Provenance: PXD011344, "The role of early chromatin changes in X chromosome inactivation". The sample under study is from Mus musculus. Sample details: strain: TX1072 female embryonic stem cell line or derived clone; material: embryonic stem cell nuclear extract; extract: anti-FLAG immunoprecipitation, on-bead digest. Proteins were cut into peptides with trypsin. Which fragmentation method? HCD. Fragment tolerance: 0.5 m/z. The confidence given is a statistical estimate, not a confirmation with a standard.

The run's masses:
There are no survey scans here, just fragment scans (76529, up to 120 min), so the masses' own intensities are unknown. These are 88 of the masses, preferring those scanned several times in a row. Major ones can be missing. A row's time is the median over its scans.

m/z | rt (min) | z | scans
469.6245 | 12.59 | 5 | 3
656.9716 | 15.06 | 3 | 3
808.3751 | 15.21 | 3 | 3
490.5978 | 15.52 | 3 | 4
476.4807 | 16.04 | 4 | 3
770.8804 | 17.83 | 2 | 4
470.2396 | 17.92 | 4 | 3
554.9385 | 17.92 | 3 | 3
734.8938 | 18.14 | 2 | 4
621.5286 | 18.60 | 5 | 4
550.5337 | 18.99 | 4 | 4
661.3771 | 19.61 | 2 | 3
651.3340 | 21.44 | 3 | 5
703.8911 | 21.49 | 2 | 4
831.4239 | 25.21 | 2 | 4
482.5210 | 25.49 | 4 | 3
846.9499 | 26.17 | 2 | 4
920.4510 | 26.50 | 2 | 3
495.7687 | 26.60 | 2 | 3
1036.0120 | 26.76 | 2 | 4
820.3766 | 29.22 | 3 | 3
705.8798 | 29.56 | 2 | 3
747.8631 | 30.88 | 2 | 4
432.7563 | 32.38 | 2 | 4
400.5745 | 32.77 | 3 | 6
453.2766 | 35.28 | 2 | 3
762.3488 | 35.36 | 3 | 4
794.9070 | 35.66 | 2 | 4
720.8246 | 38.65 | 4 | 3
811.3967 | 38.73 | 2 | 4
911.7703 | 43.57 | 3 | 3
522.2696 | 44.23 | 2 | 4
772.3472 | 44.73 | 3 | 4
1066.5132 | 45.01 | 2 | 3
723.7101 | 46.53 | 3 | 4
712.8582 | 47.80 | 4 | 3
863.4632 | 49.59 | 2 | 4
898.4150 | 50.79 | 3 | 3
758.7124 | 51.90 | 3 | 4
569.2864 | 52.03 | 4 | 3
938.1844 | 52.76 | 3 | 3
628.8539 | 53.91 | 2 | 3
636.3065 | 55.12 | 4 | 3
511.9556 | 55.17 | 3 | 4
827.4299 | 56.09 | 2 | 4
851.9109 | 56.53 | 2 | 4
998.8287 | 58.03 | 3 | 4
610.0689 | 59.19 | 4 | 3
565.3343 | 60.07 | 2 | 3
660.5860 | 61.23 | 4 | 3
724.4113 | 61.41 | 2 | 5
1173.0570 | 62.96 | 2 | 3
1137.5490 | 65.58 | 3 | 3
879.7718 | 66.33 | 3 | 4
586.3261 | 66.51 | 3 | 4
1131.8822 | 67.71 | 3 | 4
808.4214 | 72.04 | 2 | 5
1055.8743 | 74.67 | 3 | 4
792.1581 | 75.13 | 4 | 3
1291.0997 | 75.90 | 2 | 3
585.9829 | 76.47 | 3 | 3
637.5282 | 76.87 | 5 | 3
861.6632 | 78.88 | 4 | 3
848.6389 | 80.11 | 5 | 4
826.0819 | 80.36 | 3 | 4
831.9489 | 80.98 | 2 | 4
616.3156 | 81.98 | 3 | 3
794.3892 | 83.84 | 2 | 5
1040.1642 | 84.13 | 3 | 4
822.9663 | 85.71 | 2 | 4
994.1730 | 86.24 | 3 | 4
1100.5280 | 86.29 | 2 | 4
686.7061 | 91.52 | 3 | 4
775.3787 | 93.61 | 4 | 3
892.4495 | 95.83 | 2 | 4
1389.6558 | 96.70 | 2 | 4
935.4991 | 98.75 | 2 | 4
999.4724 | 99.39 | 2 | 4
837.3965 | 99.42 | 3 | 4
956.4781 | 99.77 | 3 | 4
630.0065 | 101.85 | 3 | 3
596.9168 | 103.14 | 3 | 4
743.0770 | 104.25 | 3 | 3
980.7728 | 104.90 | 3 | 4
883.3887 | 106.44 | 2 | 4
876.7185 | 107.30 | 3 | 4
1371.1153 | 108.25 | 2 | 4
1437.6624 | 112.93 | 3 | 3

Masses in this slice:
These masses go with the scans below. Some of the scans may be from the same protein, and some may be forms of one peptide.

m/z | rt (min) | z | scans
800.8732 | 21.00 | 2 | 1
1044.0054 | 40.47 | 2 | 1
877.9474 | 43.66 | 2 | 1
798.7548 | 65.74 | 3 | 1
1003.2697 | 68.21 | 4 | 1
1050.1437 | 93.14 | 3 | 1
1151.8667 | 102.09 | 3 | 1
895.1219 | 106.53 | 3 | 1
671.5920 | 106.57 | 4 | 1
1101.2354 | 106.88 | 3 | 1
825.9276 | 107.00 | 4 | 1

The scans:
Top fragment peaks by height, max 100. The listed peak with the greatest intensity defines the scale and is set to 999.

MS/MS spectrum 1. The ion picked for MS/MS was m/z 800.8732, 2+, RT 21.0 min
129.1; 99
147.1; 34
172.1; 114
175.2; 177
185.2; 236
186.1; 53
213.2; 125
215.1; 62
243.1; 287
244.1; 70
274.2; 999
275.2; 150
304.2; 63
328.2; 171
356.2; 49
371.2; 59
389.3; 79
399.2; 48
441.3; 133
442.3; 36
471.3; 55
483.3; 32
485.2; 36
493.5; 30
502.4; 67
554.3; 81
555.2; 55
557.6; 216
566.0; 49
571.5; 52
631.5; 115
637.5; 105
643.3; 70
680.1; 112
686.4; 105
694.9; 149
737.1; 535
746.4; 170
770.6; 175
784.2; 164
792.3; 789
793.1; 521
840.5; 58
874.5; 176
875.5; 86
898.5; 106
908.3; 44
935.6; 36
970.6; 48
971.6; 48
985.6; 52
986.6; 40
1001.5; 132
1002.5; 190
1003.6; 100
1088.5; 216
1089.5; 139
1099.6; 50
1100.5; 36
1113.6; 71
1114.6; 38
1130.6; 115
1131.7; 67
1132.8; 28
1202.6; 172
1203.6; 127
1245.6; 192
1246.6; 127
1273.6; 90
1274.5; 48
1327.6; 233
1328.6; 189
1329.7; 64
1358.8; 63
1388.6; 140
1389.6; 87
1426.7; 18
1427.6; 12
Peptide call: VLDANSCQSELHER
Posterior probability: 0.99
Interpreted peaks:
- 175.2: y1
- 185.2: a2
- 213.2: b2
- 304.2: y2
- 328.2: b3
- 371.2: a4
- 399.2: b4
- 441.3: y3
- 442.3: y3 isotope
- 485.2: a5
- 554.3: y4
- 637.5: y11++
- 694.9: y12++
- 770.6: y6
- 792.3: p-H2O++
- 898.5: y7
- 1001.5: y8
- 1088.5: y9
- 1089.5: y9 isotope
- 1202.6: y10
- 1203.6: y10 isotope
- 1273.6: y11
- 1274.5: y11 isotope
- 1388.6: y12
- 1389.6: y12 isotope
- 1426.7: b13
- 1427.6: b13 isotope

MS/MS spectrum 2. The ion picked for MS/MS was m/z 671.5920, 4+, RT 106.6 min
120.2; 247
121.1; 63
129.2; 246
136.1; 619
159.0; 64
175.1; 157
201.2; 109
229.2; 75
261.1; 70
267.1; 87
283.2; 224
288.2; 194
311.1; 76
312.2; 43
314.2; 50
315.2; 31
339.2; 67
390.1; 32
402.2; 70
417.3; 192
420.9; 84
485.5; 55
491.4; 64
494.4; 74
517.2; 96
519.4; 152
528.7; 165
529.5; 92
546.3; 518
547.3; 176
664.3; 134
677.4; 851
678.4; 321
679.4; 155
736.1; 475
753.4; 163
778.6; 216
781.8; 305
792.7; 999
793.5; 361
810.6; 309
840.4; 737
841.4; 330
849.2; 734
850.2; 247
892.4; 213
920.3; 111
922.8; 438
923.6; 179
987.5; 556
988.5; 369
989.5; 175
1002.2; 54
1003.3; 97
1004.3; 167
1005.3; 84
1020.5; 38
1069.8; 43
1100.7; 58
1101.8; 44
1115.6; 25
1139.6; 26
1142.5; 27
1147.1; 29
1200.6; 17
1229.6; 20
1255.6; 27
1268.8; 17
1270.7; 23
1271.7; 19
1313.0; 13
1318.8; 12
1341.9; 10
Peptide call: KSADDFIDKHIAELIFYMEELR
Posterior probability: 0.99
Interpreted peaks:
- 120.2: imm(F)
- 136.1: imm(Y)
- 175.1: y1
- 288.2: y2
- 339.2: y5++
- 402.2: b4
- 417.3: y3
- 420.9: y6++
- 494.4: y7++
- 517.2: b5
- 528.7: b14+++
- 546.3: y4
- 547.3: y4 isotope
- 664.3: b6
- 677.4: y5
- 678.4: y5 isotope
- 736.1: b13++
- 792.7: b14++
- 840.4: y6
- 841.4: y6 isotope
- 849.2: b15++
- 892.4: b8
- 922.8: b16++
- 987.5: y7
- 988.5: y7 isotope
- 1004.3: b17++
- 1020.5: b9
- 1069.8: b18++
- 1100.7: y8
- 1101.8: y8 isotope
- 1139.6: b10-H2O
- 1270.7: b11
- 1271.7: b11 isotope

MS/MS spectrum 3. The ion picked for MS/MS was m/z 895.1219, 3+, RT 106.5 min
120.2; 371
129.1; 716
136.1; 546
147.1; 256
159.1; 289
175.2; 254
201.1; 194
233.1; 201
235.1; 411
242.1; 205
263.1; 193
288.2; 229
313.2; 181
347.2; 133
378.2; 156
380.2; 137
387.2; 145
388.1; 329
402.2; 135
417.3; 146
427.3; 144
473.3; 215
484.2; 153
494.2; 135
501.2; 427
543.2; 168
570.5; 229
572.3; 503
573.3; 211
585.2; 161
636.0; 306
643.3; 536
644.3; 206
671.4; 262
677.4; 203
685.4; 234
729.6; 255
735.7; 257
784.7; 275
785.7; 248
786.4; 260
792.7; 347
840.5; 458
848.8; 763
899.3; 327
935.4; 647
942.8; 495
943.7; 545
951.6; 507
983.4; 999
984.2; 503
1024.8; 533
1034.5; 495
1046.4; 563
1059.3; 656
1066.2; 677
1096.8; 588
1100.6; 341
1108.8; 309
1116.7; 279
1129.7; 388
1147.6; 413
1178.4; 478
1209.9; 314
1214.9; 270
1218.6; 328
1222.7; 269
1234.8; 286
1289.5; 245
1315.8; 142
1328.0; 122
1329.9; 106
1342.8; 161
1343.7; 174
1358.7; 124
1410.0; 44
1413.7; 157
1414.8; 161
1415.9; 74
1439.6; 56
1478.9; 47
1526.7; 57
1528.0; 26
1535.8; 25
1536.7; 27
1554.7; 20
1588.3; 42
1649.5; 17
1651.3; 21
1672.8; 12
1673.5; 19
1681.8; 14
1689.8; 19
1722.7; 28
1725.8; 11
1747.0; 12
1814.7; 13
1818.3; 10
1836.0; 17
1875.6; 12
Same neutral mass as scan 2, at another charge and at about the same time. Shared peaks include scan 2's b15++, y1, y2, y3, y5, y6, y7++ and y8.
Peptide call: KSADDFIDKHIAELIFYMEELR
Posterior probability: 0.99
Interpreted peaks:
- 120.2: imm(F)
- 136.1: imm(Y)
- 175.2: y1
- 288.2: y2
- 402.2: b4
- 417.3: y3
- 494.2: y7++
- 636.0: b11++
- 671.4: b12++
- 677.4: y5
- 735.7: b13++
- 792.7: b14++
- 840.5: y6
- 848.8: b15++
- 1100.6: y8
- 1234.8: y20++
- 1342.8: y10
- 1413.7: y11
- 1414.8: y11 isotope
- 1526.7: y12

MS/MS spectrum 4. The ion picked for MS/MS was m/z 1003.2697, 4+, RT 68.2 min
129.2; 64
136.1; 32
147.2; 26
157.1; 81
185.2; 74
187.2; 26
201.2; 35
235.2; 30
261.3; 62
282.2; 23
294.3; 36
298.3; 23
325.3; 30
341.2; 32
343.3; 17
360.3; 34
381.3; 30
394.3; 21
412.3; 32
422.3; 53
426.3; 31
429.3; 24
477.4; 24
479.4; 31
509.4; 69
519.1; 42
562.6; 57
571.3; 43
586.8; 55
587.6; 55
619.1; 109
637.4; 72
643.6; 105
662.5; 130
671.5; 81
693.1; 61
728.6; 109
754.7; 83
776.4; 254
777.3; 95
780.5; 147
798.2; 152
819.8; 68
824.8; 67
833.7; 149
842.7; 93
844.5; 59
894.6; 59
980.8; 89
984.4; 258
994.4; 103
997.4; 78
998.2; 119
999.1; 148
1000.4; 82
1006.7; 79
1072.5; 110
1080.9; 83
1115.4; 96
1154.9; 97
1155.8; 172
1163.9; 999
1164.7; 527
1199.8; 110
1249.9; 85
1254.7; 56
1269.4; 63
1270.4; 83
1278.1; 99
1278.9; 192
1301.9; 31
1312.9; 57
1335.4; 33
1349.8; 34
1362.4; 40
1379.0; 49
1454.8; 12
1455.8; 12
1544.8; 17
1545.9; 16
Peptide call: SPPVQPHTPVTISLGTAPSLQNN[Deamidated]QPVEFNHAINYVNK
Posterior probability: 0.25
Competing matches: SPPVQPHTPVTISLGTAPSLQNNQ[Deamidated]PVEFNHAINYVNK [0.20]; SPPVQPHTPVTISLGTAPSLQNNQPVEFNHAINYVNK with an M+1 precursor [0.20]; SPPVQPHTPVTISLGTAPSLQNNQPVEFN[Deamidated]HAINYVNK [0.15]; another sequence or form [0.20]
Interpreted peaks for the first candidate:
- 136.1: imm(Y)
- 147.2: y1
- 157.1: a2
- 185.2: b2
- 261.3: y2
- 282.2: b3
- 360.3: y3
- 381.3: b4
- 509.4: b5
- 571.3: b11++
- 637.4: y5
- 662.5: b13-H2O++
- 671.5: b13++
- 776.4: y20+++
- 833.7: y22+++ or b17-H2O++
- 842.7: b17++
- 844.5: b8
- 894.6: y15++
- 999.1: p-H2O++++
- 1072.5: y9
- 1115.4: y19++
- 1163.9: y20++
- 1199.8: y21++
- 1249.9: y22++
- 1254.7: b12
- 1278.9: y23++
- 1335.4: y24++
- 1379.0: y25++
- 1454.8: b14
- 1455.8: b14 isotope
- 1544.8: y13
- 1545.9: y13 isotope

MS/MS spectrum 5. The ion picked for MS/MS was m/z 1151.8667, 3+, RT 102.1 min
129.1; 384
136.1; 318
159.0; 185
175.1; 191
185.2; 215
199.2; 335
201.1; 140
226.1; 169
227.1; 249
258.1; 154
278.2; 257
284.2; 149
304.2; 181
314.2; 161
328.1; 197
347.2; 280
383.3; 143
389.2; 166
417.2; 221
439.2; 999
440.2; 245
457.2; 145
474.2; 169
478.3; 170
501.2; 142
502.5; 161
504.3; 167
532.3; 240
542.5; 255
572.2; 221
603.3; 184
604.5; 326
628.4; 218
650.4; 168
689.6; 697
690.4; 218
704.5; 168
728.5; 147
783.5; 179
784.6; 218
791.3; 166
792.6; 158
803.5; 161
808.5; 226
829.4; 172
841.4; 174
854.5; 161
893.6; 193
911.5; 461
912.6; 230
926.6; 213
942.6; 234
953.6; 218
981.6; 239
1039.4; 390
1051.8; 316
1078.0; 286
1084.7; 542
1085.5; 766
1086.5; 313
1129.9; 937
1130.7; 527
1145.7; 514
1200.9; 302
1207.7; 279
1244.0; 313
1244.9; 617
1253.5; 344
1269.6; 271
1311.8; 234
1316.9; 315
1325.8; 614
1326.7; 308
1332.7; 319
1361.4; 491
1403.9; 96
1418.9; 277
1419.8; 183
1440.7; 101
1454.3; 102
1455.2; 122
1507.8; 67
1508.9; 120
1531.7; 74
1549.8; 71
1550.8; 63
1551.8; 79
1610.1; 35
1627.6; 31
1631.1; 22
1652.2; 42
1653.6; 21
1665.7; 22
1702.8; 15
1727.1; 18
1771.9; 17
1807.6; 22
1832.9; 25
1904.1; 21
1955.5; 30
Peptide call: ISPTFADAYSNMGNTLKEMQDVQGALQCYTR with an M+1 precursor
Posterior probability: 0.50
Competing matches: ISPTFADAYSNMGNTLKEMQ[Deamidated]DVQGALQCYTR [0.20]; ISPTFADAYSN[Deamidated]MGNTLKEMQDVQGALQCYTR [0.15]; another sequence or form [0.15]
Interpreted peaks for the first candidate:
- 136.1: imm(Y)
- 175.1: y1
- 201.1: b2
- 258.1: y2-H2O
- 439.2: y3
- 440.2: y3 isotope
- 628.4: y16+++
- 783.5: y6
- 803.5: b8
- 854.5: y7
- 911.5: y8
- 912.6: y8 isotope
- 1039.4: y9
- 1078.0: y19++
- 1145.7: p-H2O+++
- 1200.9: y21++
- 1207.7: b22++
- 1244.0: y22++
- 1253.5: y11
- 1325.8: y23++
- 1361.4: y24++
- 1418.9: y25++
- 1454.3: y26++
- 1507.8: b28++
- 1665.7: b16-H2O

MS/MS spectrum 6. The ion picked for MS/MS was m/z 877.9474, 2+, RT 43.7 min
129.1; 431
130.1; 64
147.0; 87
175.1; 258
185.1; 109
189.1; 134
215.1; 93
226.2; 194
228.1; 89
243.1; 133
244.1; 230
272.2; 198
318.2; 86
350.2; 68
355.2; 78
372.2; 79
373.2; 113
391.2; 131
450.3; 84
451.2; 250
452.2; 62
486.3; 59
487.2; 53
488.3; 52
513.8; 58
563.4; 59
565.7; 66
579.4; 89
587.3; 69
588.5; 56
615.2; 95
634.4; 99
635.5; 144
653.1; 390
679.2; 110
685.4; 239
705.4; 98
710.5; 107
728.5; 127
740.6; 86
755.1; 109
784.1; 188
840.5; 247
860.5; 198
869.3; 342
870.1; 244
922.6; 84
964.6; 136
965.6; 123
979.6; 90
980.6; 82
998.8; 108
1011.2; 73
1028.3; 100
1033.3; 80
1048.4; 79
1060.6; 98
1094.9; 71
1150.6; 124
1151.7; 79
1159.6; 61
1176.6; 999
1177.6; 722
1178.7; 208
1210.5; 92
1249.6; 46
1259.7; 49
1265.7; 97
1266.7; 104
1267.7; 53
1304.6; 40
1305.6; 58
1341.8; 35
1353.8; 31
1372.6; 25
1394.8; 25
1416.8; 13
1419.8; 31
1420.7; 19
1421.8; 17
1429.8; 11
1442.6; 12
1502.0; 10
Peptide call: TSFDKPDQMAALFKR
Posterior probability: 0.99
Interpreted peaks:
- 175.1: y1
- 189.1: b2
- 318.2: b3-H2O
- 450.3: y3
- 451.2: b4
- 452.2: b4 isotope
- 563.4: y4
- 579.4: b5
- 634.4: y5
- 653.1: y11++
- 705.4: y6
- 710.5: y12++
- 784.1: y13++
- 869.3: p-H2O++
- 964.6: y8
- 1159.6: y10-NH3
- 1176.6: y10
- 1177.6: y10 isotope
- 1304.6: y11
- 1305.6: b12
- 1419.8: y12
- 1420.7: y12 isotope

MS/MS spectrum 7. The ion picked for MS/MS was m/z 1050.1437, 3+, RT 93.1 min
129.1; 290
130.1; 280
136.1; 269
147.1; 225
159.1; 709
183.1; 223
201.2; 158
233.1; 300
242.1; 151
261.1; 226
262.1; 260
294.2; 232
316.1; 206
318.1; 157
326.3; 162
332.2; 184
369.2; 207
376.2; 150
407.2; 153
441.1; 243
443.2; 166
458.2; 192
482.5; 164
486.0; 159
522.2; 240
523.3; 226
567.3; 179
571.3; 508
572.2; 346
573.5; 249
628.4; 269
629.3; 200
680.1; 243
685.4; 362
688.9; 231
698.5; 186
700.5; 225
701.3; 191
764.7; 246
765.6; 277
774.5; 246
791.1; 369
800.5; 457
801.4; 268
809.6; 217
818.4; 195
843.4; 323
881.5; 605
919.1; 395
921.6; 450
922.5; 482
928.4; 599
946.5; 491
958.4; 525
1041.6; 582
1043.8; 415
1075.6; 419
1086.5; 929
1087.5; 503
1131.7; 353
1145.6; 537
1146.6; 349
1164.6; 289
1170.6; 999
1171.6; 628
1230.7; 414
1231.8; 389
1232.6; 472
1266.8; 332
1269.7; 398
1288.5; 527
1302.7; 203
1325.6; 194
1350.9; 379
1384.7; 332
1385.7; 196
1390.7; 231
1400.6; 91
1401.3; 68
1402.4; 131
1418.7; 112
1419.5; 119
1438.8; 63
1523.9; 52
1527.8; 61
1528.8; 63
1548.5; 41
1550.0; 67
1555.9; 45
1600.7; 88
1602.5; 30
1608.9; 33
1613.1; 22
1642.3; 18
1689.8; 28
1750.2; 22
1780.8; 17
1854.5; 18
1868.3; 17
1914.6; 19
Peptide call: WRDLPYDQASWESEDVEIQDYDLFK with an M+1 precursor
Posterior probability: 0.70
Competing matches: WRDLPYDQ[Deamidated]ASWESEDVEIQDYDLFK [0.15]
Interpreted peaks for the first candidate:
- 129.1: y1-H2O
- 136.1: imm(Y)
- 147.1: y1
- 159.1: imm(W)
- 294.2: y2
- 407.2: y3
- 441.1: b3-NH3
- 458.2: b3
- 522.2: y4
- 571.3: b4
- 685.4: y5
- 765.6: b12-H2O++
- 774.5: b12++
- 800.5: y6
- 801.4: y6 isotope
- 928.4: y7
- 946.5: b7
- 958.4: y15++
- 1041.6: y8
- 1043.8: p-H2O+++
- 1145.6: b9
- 1146.6: b9 isotope
- 1170.6: y9
- 1171.6: y9 isotope
- 1232.6: b10
- 1269.7: y10
- 1384.7: y11
- 1385.7: y11 isotope
- 1390.7: a11
- 1400.6: b11-H2O
- 1418.7: b11
- 1600.7: y13

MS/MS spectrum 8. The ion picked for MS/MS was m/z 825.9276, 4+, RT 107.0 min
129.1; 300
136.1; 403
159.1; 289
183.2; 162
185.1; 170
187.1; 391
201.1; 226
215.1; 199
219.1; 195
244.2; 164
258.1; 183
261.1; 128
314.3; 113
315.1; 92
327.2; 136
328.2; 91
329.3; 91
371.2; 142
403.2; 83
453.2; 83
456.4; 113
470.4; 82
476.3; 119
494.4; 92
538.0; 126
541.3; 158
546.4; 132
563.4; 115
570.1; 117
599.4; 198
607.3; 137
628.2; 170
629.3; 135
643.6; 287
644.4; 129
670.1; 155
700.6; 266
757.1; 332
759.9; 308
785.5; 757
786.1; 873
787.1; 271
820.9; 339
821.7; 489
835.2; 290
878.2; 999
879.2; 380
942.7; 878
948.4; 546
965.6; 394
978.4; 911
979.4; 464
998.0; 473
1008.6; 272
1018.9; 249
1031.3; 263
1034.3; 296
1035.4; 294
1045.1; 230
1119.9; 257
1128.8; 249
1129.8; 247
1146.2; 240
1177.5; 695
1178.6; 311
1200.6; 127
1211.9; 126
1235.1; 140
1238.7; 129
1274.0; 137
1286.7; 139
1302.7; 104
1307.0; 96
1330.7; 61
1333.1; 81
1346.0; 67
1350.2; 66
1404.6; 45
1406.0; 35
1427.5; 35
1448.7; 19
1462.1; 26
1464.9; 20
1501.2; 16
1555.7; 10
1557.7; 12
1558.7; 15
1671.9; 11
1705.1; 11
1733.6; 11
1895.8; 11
Peptide call: AFADAMEVIPSTLAENAGLNPISTVTELRNR
Posterior probability: 0.99
Interpreted peaks:
- 201.1: b2-H2O
- 219.1: b2
- 476.3: b5
- 541.3: y4-NH3
- 607.3: b6
- 643.6: y11++
- 700.6: y12++
- 757.1: y13++
- 785.5: y22+++ or y14++
- 820.9: y15++
- 835.2: b8
- 878.2: y16++
- 942.7: y17++ or y26+++
- 948.4: b9
- 978.4: y18++
- 1008.6: b20++
- 1128.8: y21++
- 1177.5: y22++

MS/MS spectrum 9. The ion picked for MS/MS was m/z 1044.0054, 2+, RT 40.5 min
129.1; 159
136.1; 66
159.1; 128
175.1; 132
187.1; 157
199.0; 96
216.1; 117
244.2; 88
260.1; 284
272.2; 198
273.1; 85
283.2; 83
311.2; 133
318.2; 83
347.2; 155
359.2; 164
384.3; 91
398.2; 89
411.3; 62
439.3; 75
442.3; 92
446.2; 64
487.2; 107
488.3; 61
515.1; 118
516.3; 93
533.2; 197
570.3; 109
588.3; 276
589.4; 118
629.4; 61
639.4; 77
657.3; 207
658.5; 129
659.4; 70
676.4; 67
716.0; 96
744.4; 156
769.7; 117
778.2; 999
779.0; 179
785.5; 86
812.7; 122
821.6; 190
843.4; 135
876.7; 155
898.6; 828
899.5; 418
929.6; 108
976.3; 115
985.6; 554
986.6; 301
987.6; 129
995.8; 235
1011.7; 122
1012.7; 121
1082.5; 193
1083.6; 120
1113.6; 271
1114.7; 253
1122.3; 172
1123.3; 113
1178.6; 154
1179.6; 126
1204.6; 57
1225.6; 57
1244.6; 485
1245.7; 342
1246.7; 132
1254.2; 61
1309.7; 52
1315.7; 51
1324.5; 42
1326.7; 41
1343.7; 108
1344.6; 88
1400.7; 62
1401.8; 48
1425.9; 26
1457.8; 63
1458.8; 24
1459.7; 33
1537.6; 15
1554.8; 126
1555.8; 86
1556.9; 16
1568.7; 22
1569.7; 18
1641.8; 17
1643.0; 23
Peptide call: SVMQSPGGVMQSPGGVTQSPR
Posterior probability: 0.99
Interpreted peaks:
- 159.1: a2
- 175.1: y1
- 187.1: b2
- 272.2: y2
- 318.2: b3
- 359.2: y3
- 446.2: b4
- 487.2: y4
- 533.2: b5
- 570.3: y5-H2O
- 588.3: y5
- 589.4: y5 isotope
- 744.4: y7 or b8
- 778.2: y16++
- 821.6: y17++
- 843.4: b9
- 876.7: y18-H2O++
- 898.6: y9
- 899.5: y9 isotope
- 985.6: y10
- 986.6: y10 isotope
- 1113.6: y11
- 1244.6: y12
- 1245.7: y12 isotope
- 1315.7: a14
- 1343.7: y13 or b14
- 1457.8: y15
- 1458.8: y15 isotope
- 1554.8: y16
- 1555.8: y16 isotope
- 1641.8: y17

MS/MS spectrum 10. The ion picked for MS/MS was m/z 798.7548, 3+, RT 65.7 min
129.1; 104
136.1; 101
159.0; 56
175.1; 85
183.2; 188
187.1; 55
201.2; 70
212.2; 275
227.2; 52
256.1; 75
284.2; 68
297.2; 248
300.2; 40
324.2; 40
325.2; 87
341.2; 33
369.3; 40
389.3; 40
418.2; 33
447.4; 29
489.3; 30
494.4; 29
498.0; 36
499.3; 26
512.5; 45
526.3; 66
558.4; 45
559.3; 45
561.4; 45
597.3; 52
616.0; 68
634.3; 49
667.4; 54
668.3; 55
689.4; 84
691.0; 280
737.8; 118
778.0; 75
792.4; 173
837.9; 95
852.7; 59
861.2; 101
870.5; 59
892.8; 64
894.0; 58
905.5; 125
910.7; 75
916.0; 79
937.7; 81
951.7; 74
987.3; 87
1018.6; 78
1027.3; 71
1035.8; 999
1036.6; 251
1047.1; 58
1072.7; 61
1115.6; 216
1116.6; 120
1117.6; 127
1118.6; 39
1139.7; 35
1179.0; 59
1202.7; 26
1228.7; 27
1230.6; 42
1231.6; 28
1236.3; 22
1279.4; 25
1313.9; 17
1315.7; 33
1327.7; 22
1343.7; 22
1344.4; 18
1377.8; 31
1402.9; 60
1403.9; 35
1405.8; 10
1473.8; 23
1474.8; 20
Peptide call: GGPIPADLEAASSLPSSKEVAELR
Posterior probability: 0.99
Interpreted peaks:
- 175.1: y1
- 212.2: b3
- 297.2: a4
- 325.2: b4
- 691.0: y20+++
- 737.8: y14++
- 837.9: y16++
- 951.7: y18++
- 987.3: y19++
- 1018.6: y9
- 1035.8: y20++
- 1115.6: y10
- 1116.6: y10 isotope
- 1228.7: y11
- 1315.7: y12
- 1402.9: y13
- 1403.9: y13 isotope
- 1473.8: y14
- 1474.8: y14 isotope

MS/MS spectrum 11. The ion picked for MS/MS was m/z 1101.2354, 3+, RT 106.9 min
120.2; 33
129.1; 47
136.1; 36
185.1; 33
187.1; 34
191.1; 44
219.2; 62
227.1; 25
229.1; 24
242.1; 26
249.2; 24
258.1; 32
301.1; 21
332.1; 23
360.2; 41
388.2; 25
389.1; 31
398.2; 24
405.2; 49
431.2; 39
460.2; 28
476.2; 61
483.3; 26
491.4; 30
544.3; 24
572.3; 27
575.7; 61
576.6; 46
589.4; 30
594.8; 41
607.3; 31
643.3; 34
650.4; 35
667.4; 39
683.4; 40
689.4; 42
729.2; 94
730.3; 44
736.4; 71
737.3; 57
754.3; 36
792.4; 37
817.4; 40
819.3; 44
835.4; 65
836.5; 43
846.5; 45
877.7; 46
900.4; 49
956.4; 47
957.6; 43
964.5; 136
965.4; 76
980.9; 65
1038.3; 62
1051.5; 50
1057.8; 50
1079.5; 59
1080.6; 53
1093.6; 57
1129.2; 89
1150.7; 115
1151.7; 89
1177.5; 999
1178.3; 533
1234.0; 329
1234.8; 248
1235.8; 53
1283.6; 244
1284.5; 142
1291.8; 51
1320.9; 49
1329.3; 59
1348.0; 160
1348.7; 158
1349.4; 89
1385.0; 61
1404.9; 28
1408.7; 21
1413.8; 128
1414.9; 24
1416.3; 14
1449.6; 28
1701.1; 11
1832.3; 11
Peptide call: AFADAMEVIPSTLAENAGLN[Deamidated]PISTVTELRNR
Posterior probability: 0.25
Competing matches: AFADAMEVIPSTLAEN[Deamidated]AGLNPISTVTELRNR [0.25]; AFADAMEVIPSTLAENAGLNPISTVTELRNR with an M+1 precursor [0.10]; another sequence or form [0.40]
Interpreted peaks for the first candidate:
- 120.2: imm(F)
- 191.1: a2
- 219.2: b2
- 405.2: b4
- 476.2: b5
- 589.4: b6-H2O
- 607.3: b6
- 736.4: b7
- 835.4: b8
- 836.5: b8 isotope
- 1129.2: y21++
- 1177.5: y22++
- 1234.0: y23++
- 1283.6: y24++
- 1348.0: y25++
- 1413.8: y26++
- 1449.6: y27++

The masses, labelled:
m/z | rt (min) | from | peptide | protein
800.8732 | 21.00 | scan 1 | VLDANSCQSELHER | Mark2
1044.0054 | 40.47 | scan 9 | SVMQSPGGVMQSPGGVTQSPR | Simc1
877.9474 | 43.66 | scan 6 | TSFDKPDQMAALFKR | Nckap1
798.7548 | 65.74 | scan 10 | GGPIPADLEAASSLPSSKEVAELR | Mad1l1
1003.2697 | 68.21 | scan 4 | SPPVQPHTPVTISLGTAPSLQNN[Deamidated]QPVEFNHAINYVNK (only a guess) | Sin3a, if the peptide is right
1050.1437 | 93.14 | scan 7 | WRDLPYDQASWESEDVEIQDYDLFK with an M+1 precursor (uncertain) | Chd4
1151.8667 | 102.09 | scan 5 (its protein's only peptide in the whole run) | ISPTFADAYSNMGNTLKEMQDVQGALQCYTR with an M+1 precursor (modification uncertain) | Ogt (rests on one peptide)
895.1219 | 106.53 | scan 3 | KSADDFIDKHIAELIFYMEELR | Nckap1
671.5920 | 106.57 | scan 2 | KSADDFIDKHIAELIFYMEELR | Nckap1
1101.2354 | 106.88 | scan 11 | AFADAMEVIPSTLAENAGLN[Deamidated]PISTVTELRNR (only a guess) | Cct4, if the peptide is right
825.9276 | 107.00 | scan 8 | AFADAMEVIPSTLAENAGLNPISTVTELRNR | Cct4

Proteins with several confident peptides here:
- Scans 2, 3 and 6: 2 peptides of Nck-associated protein 1 (Nckap1, P28660). These scans cover residues 395-416 and 882-896 of its 1128 residues.